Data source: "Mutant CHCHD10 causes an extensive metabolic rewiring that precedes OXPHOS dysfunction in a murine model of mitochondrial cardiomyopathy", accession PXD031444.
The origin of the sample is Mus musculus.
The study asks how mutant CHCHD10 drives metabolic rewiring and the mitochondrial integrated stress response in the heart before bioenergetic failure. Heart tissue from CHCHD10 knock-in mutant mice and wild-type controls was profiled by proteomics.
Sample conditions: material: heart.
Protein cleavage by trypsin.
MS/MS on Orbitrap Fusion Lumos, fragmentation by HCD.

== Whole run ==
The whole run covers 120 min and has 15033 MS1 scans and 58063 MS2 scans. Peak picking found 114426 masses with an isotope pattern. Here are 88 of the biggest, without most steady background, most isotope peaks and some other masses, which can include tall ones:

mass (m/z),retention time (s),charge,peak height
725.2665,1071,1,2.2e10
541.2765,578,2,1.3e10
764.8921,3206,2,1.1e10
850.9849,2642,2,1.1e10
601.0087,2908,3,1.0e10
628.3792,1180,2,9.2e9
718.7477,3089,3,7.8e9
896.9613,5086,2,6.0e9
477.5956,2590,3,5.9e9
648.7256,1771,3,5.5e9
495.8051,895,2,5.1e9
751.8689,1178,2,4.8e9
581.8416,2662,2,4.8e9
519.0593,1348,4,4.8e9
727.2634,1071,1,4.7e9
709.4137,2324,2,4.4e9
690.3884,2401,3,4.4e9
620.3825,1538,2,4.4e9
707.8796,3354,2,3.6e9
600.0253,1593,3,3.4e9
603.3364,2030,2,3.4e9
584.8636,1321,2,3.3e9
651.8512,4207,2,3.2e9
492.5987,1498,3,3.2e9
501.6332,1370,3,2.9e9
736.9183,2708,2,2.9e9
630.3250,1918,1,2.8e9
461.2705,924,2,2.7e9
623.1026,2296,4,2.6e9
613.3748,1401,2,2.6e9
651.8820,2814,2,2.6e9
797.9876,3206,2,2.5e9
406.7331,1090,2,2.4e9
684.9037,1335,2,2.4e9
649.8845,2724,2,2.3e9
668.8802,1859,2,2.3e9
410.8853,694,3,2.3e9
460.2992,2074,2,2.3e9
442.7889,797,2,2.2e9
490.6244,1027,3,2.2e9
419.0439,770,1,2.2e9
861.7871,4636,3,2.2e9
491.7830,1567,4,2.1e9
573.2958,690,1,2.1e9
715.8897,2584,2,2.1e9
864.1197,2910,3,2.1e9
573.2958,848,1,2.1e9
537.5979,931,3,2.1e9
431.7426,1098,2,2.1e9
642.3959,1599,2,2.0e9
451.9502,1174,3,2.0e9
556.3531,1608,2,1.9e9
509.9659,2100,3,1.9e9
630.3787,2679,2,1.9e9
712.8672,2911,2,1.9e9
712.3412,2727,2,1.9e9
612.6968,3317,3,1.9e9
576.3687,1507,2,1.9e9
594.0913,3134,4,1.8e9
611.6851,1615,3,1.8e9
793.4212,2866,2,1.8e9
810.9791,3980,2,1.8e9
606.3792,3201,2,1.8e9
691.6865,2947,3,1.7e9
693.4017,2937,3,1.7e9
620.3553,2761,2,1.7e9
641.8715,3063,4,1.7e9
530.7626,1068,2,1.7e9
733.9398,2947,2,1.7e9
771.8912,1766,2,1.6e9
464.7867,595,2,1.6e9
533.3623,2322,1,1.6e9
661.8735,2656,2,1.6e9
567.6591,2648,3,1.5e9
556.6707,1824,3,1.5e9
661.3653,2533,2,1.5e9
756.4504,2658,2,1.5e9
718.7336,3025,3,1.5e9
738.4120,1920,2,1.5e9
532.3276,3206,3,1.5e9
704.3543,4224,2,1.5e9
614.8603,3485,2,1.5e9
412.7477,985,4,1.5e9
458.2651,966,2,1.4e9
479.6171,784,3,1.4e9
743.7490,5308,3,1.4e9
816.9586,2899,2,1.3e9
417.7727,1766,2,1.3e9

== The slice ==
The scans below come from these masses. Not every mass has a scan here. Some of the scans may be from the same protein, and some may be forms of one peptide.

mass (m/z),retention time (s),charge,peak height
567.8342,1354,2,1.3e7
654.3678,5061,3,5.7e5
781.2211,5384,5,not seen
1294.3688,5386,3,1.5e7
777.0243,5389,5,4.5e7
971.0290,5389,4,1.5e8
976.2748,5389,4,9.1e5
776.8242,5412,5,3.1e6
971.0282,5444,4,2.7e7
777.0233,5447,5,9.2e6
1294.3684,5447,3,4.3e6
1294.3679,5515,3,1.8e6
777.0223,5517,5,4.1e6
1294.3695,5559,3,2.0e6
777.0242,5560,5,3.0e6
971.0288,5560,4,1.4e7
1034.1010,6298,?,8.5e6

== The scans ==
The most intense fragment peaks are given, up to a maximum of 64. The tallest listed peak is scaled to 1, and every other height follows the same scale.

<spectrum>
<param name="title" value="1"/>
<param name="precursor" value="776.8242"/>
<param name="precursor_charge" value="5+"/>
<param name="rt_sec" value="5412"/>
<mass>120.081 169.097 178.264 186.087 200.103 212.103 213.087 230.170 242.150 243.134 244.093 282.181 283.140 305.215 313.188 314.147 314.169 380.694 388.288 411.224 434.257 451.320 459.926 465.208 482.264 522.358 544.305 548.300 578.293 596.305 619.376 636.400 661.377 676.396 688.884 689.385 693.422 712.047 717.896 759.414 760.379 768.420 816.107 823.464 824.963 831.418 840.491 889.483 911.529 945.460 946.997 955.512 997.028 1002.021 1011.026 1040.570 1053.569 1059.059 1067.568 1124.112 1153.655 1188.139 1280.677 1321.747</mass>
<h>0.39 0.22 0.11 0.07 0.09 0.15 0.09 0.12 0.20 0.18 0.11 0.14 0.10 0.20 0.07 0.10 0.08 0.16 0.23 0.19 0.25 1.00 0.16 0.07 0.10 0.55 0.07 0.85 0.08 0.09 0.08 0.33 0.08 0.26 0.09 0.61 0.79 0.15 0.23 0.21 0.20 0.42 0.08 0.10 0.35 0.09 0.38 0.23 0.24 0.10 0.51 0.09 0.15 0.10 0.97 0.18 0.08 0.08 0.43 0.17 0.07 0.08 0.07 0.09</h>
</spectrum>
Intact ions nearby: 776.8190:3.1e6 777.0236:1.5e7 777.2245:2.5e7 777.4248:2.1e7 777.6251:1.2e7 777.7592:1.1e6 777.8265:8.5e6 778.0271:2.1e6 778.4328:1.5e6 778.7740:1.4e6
Explained peaks: 120.081 = imm F, 169.097 = PA internal, 186.087 = NA internal, 200.103 = QA internal, 212.103 = NP internal, 242.150 = QI internal, 243.134 = LE internal, 244.093 = DQ internal, 282.181 = PAL internal, 283.140 = PNA internal, 305.215 = cleaved tag, 313.188 = IQA internal, 314.147 = QAN internal, 314.169 = ALE internal, 411.224 = PALE internal, 434.257 = b1, 451.320 = y1, 482.264 = PALEA internal, 522.358 = y2, 548.300 = b2, 619.376 = y3-17, 636.400 = y3, 661.377 = y10^2, 676.396 = y4-17, 693.422 = y4, 759.414 = b9-17^2, 823.464 = y5-17, 840.491 = y5, 911.529 = y6, 1002.021 = b13-17^2, 1040.570 = y7, 1153.655 = y8, 1321.747 = y10
Potential peptides:
  (+304.21)-ENPNANK(+304.21)GTLEDQIIQANPALEAFGNAK(+304.21) (prob. 90%)

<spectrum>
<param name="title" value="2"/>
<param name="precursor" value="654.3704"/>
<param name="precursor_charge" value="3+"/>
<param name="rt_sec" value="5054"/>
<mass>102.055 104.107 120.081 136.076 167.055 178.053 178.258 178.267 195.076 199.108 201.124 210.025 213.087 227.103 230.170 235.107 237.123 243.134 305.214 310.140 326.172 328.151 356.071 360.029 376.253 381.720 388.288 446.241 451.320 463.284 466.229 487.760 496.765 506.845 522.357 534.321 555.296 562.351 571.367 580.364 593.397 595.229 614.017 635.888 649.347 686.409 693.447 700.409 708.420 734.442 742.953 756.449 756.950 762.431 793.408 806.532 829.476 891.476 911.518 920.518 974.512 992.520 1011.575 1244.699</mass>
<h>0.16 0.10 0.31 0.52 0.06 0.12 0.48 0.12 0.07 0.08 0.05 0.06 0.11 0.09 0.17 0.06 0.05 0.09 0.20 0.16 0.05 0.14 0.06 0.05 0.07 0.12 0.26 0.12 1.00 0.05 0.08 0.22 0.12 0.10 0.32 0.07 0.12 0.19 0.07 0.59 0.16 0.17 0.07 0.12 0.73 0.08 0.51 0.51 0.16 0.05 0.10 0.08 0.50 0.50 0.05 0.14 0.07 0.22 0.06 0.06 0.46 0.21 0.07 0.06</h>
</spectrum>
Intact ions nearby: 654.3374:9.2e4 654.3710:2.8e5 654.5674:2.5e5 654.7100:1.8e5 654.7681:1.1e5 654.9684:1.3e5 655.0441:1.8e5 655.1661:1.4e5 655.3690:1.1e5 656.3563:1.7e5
Explained peaks: 102.055 = imm E, 136.076 = imm Y, 243.134 = IE internal, 305.214 = cleaved tag, 376.253 = b1, 451.320 = y1, 463.284 = b2, 534.321 = b3, 562.351 = y2-18, 580.364 = y2, 649.347 = b4, 693.447 = y3, 734.442 = a5, 762.431 = b5, 806.532 = y4, 891.476 = b6, 974.512 = b7-18, 992.520 = b7
Potential peptides:
  (+304.21)-ASADIETYLLEK(+304.21) (prob. 90%)

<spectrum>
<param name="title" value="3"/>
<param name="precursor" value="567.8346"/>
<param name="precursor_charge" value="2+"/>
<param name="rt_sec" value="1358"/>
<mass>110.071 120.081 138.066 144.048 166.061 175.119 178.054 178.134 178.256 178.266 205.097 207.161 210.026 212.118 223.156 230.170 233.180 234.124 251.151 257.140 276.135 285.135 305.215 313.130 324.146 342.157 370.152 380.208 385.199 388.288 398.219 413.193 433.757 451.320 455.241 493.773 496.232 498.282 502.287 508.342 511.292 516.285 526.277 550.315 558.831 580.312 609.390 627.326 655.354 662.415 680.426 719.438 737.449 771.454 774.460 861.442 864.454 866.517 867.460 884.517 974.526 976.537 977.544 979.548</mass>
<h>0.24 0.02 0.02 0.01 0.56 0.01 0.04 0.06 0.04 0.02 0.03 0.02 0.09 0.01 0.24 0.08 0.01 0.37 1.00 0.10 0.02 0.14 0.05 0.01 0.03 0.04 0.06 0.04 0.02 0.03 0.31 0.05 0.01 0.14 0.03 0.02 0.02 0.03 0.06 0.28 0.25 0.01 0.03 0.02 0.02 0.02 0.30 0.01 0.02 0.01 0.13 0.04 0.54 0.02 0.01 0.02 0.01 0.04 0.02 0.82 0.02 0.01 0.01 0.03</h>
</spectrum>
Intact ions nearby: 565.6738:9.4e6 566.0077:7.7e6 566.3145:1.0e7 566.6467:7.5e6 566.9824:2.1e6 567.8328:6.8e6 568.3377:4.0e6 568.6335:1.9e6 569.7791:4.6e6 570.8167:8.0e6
Explained peaks: 110.071 = imm H, 120.081 = imm F, 205.097 = FG internal, 223.156 = a2, 251.151 = b2, 257.140 = HF-28 internal, 276.135 = FGA internal, 285.135 = HF internal, 305.215 = cleaved tag, 342.157 = HFG internal, 380.208 = b3-18, 398.219 = b3, 413.193 = HFGA internal, 433.757 = y6-18^2, 451.320 = y1, 455.241 = b4, 498.282 = a5, 502.287 = y7-18^2, 508.342 = y2, 511.292 = y7^2, 526.277 = b5, 558.831 = precursor-18^2, 609.390 = y3, 627.326 = b6, 662.415 = y4-18, 680.426 = y4, 719.438 = y5-18, 737.449 = y5, 884.517 = y6
Potential peptides:
  IHFGATGK(+304.21) (prob. 99%)

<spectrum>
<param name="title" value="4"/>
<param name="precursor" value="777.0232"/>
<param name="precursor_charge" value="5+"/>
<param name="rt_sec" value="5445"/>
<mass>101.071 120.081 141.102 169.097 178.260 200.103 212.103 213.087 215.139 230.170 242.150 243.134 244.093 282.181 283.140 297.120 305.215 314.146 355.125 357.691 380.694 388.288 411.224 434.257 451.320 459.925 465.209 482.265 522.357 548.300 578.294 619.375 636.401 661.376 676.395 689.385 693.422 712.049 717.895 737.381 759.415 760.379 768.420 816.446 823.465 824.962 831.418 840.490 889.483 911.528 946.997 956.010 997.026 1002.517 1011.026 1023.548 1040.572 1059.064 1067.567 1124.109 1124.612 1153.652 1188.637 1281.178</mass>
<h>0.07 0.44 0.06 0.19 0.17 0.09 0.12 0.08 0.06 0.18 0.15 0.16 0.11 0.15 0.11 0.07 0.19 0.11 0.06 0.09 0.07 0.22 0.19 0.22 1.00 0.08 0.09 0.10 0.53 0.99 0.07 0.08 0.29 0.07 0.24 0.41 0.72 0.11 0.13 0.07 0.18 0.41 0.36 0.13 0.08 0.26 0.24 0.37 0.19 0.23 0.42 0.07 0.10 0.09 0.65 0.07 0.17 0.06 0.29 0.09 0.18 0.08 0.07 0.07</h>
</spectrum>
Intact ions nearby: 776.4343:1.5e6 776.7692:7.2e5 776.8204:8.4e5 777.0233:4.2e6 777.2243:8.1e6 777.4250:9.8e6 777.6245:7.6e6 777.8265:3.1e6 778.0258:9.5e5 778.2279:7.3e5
Compared with scan 1, the neutral mass is about 0.99 Da heavier. The peaks in common include that scan's y2, y3, y4, y5, y6, y7, y8 and y10^2.
Explained peaks: 101.071 = imm Q, 120.081 = imm F, 141.102 = PA-28 internal, 169.097 = PA internal, 200.103 = QA internal, 212.103 = NP internal, 213.087 = PN(+0.98) internal, 215.139 = TL internal, 242.150 = QI internal, 243.134 = LE internal, 244.093 = DQ internal, 282.181 = PAL internal, 283.140 = ANP internal, 305.215 = cleaved tag, 314.146 = QAN internal, 411.224 = PALE internal, 434.257 = b1, 451.320 = y1, 522.357 = y2, 548.300 = b2, 619.375 = y3-17, 636.401 = y3, 661.376 = y10^2, 676.395 = y4-17, 689.385 = b7^2, 693.422 = y4, 717.895 = b8^2, 759.415 = b9-18^2, 760.379 = b4, 768.420 = b9^2, 816.446 = b10-17^2, 823.465 = y5-17, 824.962 = b10^2, 831.418 = b5, 840.490 = y5, 889.483 = b11^2, 911.528 = y6, 946.997 = b12^2, 1002.517 = b13-17^2, 1011.026 = b13^2, 1023.548 = y7-17, 1040.572 = y7, 1059.064 = b14-17^2, 1067.567 = b14^2, 1124.109 = b15^2, 1124.612 = b15^2+i, 1153.652 = y8
Potential peptides:
  (+304.21)-ENPN(+0.98)ANK(+304.21)GTLEDQIIQANPALEAFGNAK(+304.21) (prob. 95%)

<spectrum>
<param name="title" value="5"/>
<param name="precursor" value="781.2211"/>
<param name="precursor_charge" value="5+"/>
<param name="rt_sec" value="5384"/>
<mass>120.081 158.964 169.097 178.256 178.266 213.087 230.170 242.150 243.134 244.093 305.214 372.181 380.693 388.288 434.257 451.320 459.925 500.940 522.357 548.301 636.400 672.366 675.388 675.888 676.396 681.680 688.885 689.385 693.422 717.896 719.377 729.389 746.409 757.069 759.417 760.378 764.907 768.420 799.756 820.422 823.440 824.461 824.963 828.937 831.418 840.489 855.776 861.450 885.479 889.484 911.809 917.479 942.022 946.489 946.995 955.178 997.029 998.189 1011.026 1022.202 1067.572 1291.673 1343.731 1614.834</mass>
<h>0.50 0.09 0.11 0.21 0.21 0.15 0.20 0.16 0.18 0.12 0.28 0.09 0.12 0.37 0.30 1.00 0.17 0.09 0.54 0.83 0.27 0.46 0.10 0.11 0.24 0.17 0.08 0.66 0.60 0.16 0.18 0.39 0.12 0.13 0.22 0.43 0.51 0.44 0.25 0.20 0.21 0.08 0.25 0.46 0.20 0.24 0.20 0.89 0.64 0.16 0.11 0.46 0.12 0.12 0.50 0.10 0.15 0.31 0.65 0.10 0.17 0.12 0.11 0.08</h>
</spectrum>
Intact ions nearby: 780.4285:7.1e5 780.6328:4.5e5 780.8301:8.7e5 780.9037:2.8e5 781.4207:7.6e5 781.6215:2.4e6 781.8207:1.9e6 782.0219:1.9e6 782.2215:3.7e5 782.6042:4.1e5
Against scan 1, this peptide measures about 21.98 Da heavier. Shared peaks include scan 1's b1, b2, y1, y2, y3, y4 and y5. Moved by the same mass, divided by the ion's charge: that scan's y10 to 1343.731, y10^2 to 672.366.
Explained peaks: 120.081 = imm F, 169.097 = PA internal, 242.150 = QI internal, 243.134 = LE internal, 244.093 = DQ internal, 305.214 = cleaved tag, 434.257 = b1, 451.320 = y1, 522.357 = y2, 548.301 = b2, 636.400 = y3, 672.366 = y10^2, 676.396 = y4-17, 693.422 = y4, 729.389 = y11^2, 759.417 = b9-17^2, 764.907 = y12^2, 820.422 = y13-17^2, 828.937 = y13^2, 840.489 = y5, 885.479 = y14^2, 942.022 = y15^2, 1343.731 = y10
Potential peptides:
  (+304.21)-ENPNANK(+304.21)GTLEDQIIQANPALEAFGNAK(+304.21) with a sodium ion in place of a proton (+21.982 Da); the site is not settled (prob. 90%)

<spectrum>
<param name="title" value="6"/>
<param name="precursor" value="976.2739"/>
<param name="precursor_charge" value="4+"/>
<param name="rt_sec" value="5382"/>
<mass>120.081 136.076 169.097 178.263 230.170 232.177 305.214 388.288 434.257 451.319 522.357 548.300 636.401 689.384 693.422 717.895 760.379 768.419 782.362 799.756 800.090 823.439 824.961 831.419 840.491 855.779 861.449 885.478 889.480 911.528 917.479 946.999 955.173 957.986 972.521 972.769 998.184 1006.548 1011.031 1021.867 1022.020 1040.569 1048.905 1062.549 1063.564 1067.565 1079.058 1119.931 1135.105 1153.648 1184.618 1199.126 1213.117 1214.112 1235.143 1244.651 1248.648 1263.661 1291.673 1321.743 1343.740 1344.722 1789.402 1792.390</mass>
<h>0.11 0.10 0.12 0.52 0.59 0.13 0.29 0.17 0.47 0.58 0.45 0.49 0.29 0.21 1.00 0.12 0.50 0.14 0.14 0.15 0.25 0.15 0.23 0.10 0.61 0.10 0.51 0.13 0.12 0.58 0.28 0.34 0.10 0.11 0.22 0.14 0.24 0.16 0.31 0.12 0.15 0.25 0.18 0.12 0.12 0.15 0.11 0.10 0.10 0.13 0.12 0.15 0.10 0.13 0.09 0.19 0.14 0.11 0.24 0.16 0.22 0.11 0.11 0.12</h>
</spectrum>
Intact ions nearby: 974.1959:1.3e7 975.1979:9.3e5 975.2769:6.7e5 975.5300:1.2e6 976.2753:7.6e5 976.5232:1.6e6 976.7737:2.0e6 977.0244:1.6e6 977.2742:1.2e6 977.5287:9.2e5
The same neutral mass and time as scan 5, whose b2, y2, y3, y4, y5, y10 and y14^2 recur. So this is probably the same peptide, though this scan can't settle it alone.
Explained peaks: nothing assigned
Potential peptides: unassigned

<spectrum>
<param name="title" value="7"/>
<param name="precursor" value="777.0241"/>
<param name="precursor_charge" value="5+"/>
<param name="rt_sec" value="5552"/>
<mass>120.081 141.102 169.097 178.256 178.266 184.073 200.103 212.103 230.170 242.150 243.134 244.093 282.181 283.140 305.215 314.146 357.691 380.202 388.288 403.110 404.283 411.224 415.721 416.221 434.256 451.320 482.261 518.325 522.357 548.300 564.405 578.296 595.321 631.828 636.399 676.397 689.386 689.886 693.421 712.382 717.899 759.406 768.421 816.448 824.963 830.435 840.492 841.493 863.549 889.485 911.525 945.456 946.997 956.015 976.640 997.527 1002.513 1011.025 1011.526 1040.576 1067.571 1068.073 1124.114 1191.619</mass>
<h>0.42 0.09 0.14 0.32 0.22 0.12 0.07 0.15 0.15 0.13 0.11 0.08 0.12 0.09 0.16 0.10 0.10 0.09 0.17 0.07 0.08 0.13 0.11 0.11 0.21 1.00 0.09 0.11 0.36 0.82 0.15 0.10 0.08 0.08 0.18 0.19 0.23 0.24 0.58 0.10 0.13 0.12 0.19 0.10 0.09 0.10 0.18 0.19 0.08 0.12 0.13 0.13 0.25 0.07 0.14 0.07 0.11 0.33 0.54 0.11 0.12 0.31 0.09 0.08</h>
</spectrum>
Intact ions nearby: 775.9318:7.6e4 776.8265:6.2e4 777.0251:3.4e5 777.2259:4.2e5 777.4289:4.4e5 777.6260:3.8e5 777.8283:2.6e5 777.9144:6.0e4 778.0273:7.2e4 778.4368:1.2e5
The same precursor as scan 4, but 2 min later. A modification may sit on another residue here, which would move the fragments between the two sites. Shared peaks include scan 4's b15^2, y1, y2, y3, y4, y5, y6 and y7.
Explained peaks: 120.081 = imm F, 141.102 = PA-28 internal, 169.097 = PA internal, 200.103 = QA internal, 212.103 = NP internal, 242.150 = QI internal, 243.134 = LE internal, 244.093 = DQ internal, 282.181 = PAL internal, 283.140 = PNA internal, 305.215 = cleaved tag, 314.146 = QAN internal, 411.224 = PALE internal, 434.256 = b1, 451.320 = y1, 482.261 = PALEA internal, 522.357 = y2, 548.300 = b2, 636.399 = y3, 676.397 = y4-17, 689.386 = b7^2, 689.886 = b7^2+i, 693.421 = y4, 717.899 = b8^2, 759.406 = b4, 768.421 = b9^2, 816.448 = b10-17^2, 824.963 = b10^2, 830.435 = b5, 840.492 = y5, 841.493 = y5+i, 889.485 = b11^2, 911.525 = y6, 945.456 = b6, 946.997 = b12^2, 1002.513 = b13-17^2, 1011.025 = b13^2, 1011.526 = b13^2+i, 1040.576 = y7, 1067.571 = b14^2, 1124.114 = b15^2
Potential peptides:
  (+304.21)-ENPNAN(+0.98)K(+304.21)GTLEDQIIQANPALEAFGNAK(+304.21) (prob. 99%)

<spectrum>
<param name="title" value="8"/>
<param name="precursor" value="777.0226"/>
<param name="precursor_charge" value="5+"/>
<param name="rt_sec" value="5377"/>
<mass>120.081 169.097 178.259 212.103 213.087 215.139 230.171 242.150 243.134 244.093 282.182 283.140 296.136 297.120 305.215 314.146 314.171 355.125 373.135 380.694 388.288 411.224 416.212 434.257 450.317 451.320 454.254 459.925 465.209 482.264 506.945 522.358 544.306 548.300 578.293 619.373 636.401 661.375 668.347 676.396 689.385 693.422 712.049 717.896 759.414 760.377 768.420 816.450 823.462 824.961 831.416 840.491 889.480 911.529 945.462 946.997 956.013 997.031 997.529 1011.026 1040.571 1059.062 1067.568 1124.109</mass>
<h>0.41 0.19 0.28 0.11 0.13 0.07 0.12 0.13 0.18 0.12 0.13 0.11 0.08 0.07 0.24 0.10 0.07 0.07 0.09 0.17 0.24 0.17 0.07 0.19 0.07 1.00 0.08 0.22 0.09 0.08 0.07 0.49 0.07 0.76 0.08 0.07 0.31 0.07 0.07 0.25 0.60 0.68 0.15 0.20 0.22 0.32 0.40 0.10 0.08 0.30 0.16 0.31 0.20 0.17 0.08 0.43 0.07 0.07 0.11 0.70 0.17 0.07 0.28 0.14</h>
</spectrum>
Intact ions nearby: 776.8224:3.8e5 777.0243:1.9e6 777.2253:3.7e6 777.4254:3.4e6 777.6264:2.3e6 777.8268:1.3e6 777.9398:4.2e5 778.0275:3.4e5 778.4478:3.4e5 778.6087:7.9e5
Same precursor as scan 4. The peaks in common include scan 4's y1, y2, y3, y4, y5, y6, y7 and y10^2.
Explained peaks: 120.081 = imm F, 169.097 = PA internal, 212.103 = NP internal, 213.087 = PN(+0.98) internal, 215.139 = TL internal, 242.150 = QI internal, 243.134 = LE internal, 244.093 = DQ internal, 282.182 = PAL internal, 283.140 = ANP internal, 305.215 = cleaved tag, 314.146 = QAN internal, 314.171 = ALE internal, 355.125 = EDQ-18 internal, 373.135 = EDQ internal, 411.224 = PALE internal, 434.257 = b1, 451.320 = y1, 482.264 = PALEA internal, 522.358 = y2, 548.300 = b2, 619.373 = y3-17, 636.401 = y3, 661.375 = y10^2, 676.396 = y4-17, 689.385 = b7^2, 693.422 = y4, 717.896 = b8^2, 759.414 = b9-18^2, 760.377 = b4, 768.420 = b9^2, 816.450 = b10-17^2, 823.462 = y5-17, 824.961 = b10^2, 831.416 = b5, 840.491 = y5, 889.480 = b11^2, 911.529 = y6, 945.462 = b6, 946.997 = b12^2, 1011.026 = b13^2, 1040.571 = y7, 1059.062 = b14-17^2, 1067.568 = b14^2, 1124.109 = b15^2
Potential peptides:
  (+304.21)-ENPN(+0.98)ANK(+304.21)GTLEDQIIQANPALEAFGNAK(+304.21) (prob. 95%)

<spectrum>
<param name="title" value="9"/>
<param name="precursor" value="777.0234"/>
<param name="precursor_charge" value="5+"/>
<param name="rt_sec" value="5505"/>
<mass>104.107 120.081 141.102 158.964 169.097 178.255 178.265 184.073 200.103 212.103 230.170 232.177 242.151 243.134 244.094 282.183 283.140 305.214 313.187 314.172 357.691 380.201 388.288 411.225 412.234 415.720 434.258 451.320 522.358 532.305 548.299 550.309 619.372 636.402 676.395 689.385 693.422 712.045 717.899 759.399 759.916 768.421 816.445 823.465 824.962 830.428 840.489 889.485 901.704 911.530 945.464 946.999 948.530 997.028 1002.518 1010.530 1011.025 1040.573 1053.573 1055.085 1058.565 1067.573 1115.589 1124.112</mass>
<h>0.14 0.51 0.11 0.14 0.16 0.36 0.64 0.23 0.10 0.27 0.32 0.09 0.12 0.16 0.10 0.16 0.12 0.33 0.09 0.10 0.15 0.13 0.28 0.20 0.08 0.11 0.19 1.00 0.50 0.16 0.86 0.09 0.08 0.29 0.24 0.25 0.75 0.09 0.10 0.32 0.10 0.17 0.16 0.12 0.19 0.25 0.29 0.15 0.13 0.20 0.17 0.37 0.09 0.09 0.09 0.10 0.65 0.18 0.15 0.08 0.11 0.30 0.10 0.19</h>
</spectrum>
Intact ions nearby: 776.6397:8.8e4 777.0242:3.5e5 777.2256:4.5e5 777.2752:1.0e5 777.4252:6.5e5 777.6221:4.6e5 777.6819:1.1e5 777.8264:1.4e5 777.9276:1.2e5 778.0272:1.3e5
The same precursor as scan 4. A modification may sit on another residue here, which would move the fragments between the two sites. Recurring here: scan 4's b15^2, y1, y2, y3, y4, y5, y6 and y7.
Explained peaks: 120.081 = imm F, 141.102 = PA-28 internal, 169.097 = PA internal, 200.103 = QA internal, 212.103 = NP internal, 242.151 = QI internal, 243.134 = LE internal, 244.094 = DQ internal, 282.183 = PAL internal, 283.140 = PNA internal, 305.214 = cleaved tag, 313.187 = IQA internal, 314.172 = ALE internal, 411.225 = PALE internal, 412.234 = y5-17^2, 434.258 = b1, 451.320 = y1, 522.358 = y2, 548.299 = b2, 619.372 = y3-17, 636.402 = y3, 676.395 = y4-17, 689.385 = b7^2, 693.422 = y4, 717.899 = b8^2, 759.399 = b4, 759.916 = b9-17^2, 768.421 = b9^2, 816.445 = b10-17^2, 823.465 = y5-17, 824.962 = b10^2, 830.428 = b5, 840.489 = y5, 889.485 = b11^2, 911.530 = y6, 945.464 = b6, 946.999 = b12^2, 1002.518 = b13-17^2, 1011.025 = b13^2, 1040.573 = y7, 1058.565 = b14-18^2, 1067.573 = b14^2, 1115.589 = b15-17^2, 1124.112 = b15^2
Potential peptides:
  (+304.21)-ENPNAN(+0.98)K(+304.21)GTLEDQIIQANPALEAFGNAK(+304.21) (prob. 99%)

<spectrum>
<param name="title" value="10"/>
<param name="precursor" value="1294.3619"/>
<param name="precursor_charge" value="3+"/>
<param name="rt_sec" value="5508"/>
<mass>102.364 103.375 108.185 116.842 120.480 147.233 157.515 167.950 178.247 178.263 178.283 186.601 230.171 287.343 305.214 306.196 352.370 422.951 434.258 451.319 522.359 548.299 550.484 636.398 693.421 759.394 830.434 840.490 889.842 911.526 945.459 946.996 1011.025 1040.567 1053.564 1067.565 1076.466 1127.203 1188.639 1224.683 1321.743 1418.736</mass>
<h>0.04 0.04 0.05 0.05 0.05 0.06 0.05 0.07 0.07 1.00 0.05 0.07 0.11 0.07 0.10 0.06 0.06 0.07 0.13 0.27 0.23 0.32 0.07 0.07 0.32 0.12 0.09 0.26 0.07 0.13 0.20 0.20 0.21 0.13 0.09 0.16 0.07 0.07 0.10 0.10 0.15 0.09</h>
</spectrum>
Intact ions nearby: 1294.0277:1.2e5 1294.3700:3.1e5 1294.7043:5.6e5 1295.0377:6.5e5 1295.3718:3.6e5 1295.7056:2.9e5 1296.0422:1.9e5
Same neutral mass as scan 8, in a different charge state, but 2 min later. A modification may sit on another residue here, which would move the fragments between the two sites. The peaks in common include that scan's b14^2, y1, y2, y3, y4, y5, y6 and y7.
Explained peaks: 305.214 = cleaved tag, 434.258 = b1, 451.319 = y1, 522.359 = y2, 548.299 = b2, 636.398 = y3, 693.421 = y4, 759.394 = b4, 830.434 = b5, 840.490 = y5, 911.526 = y6, 945.459 = b6, 946.996 = b12^2, 1011.025 = b13^2, 1040.567 = y7, 1067.565 = b14^2, 1224.683 = y9, 1321.743 = y10
Potential peptides:
  (+304.21)-ENPNAN(+0.98)K(+304.21)GTLEDQIIQANPALEAFGNAK(+304.21) (prob. 90%)

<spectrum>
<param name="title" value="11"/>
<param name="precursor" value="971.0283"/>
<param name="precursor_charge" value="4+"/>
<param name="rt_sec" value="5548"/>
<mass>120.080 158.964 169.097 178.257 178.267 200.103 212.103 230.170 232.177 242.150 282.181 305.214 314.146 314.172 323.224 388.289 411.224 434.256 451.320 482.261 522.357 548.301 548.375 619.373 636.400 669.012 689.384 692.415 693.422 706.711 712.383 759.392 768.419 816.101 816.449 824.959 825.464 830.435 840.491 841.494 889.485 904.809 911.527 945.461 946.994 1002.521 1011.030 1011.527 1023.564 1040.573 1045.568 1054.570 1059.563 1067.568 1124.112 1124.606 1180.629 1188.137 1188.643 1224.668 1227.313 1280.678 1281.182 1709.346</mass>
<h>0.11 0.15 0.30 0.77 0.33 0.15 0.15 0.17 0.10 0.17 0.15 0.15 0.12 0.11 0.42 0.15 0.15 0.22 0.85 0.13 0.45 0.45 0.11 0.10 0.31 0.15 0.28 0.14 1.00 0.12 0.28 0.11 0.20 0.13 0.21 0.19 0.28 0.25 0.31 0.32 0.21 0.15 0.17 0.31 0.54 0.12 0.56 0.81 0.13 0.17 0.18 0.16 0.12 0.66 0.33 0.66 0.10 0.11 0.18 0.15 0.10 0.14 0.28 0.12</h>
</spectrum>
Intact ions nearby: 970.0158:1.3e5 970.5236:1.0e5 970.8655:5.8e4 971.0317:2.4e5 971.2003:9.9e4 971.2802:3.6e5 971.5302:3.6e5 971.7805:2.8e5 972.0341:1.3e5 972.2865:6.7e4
Same neutral mass as scan 7, at another charge and at about the same time. Recurring here: that scan's b15^2, y1, y2, y3, y4, y5, y6 and y7.
Explained peaks: 120.080 = imm F, 169.097 = PA internal, 200.103 = QA internal, 212.103 = NP internal, 242.150 = QI internal, 282.181 = PAL internal, 305.214 = cleaved tag, 314.146 = QAN internal, 314.172 = ALE internal, 411.224 = PALE internal, 434.256 = b1, 451.320 = y1, 482.261 = PALEA internal, 522.357 = y2, 548.301 = b2, 619.373 = y3-17, 636.400 = y3, 689.384 = b7^2, 693.422 = y4, 759.392 = b4, 768.419 = b9^2, 816.449 = b10-17^2, 824.959 = b10^2, 825.464 = b10^2+i, 830.435 = b5, 840.491 = y5, 841.494 = y5+i, 889.485 = b11^2, 911.527 = y6, 945.461 = b6, 946.994 = b12^2, 1002.521 = b13-17^2, 1011.030 = b13^2, 1011.527 = b13^2+i, 1040.573 = y7, 1067.568 = b14^2, 1124.112 = b15^2, 1124.606 = b15^2+i, 1188.137 = b16^2, 1188.643 = b16^2+i, 1280.678 = b18^2, 1281.182 = b18^2+i
Potential peptides:
  (+304.21)-ENPNAN(+0.98)K(+304.21)GTLEDQIIQANPALEAFGNAK(+304.21) (prob. 98%)

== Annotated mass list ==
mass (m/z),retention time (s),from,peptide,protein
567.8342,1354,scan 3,IHFGATGK(+304.21),Myh6 (or a close relative)
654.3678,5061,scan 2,(+304.21)-ASADIETYLLEK(+304.21),Myh6 (or a close relative)
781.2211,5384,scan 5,(+304.21)-ENPNANK(+304.21)GTLEDQIIQANPALEAFGNAK(+304.21) + a sodium ion in place of a proton (+21.982 Da) (site open),Myh6
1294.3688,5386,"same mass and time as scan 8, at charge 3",(+304.21)-ENPN(+0.98)ANK(+304.21)GTLEDQIIQANPALEAFGNAK(+304.21),Myh6
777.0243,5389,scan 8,(+304.21)-ENPN(+0.98)ANK(+304.21)GTLEDQIIQANPALEAFGNAK(+304.21),Myh6
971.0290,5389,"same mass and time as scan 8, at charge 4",(+304.21)-ENPN(+0.98)ANK(+304.21)GTLEDQIIQANPALEAFGNAK(+304.21),Myh6
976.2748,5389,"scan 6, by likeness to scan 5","(+304.21)-ENPNANK(+304.21)GTLEDQIIQANPALEAFGNAK(+304.21) plus a sodium ion in place of a proton (+21.982 Da), site not determined",Myh6
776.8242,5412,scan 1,(+304.21)-ENPNANK(+304.21)GTLEDQIIQANPALEAFGNAK(+304.21),Myh6
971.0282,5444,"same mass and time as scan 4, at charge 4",(+304.21)-ENPN(+0.98)ANK(+304.21)GTLEDQIIQANPALEAFGNAK(+304.21),Myh6
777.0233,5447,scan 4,(+304.21)-ENPN(+0.98)ANK(+304.21)GTLEDQIIQANPALEAFGNAK(+304.21),Myh6
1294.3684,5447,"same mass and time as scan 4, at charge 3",(+304.21)-ENPN(+0.98)ANK(+304.21)GTLEDQIIQANPALEAFGNAK(+304.21),Myh6
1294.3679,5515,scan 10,(+304.21)-ENPNAN(+0.98)K(+304.21)GTLEDQIIQANPALEAFGNAK(+304.21),Myh6
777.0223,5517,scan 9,(+304.21)-ENPNAN(+0.98)K(+304.21)GTLEDQIIQANPALEAFGNAK(+304.21),Myh6
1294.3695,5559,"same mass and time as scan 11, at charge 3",(+304.21)-ENPNAN(+0.98)K(+304.21)GTLEDQIIQANPALEAFGNAK(+304.21),Myh6
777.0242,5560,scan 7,(+304.21)-ENPNAN(+0.98)K(+304.21)GTLEDQIIQANPALEAFGNAK(+304.21),Myh6
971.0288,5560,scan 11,(+304.21)-ENPNAN(+0.98)K(+304.21)GTLEDQIIQANPALEAFGNAK(+304.21),Myh6
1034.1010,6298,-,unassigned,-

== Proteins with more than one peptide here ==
- Scans 1, 2, 3, 4, 5, 7, 8, 9, 10 and 11: 3 peptides of Myosin-6 (Myh6, Q02566). These scans cover residues 208-235, 251-258 and 260-271 of its 1938 residues. 2 of the peptides could also come from a close relative.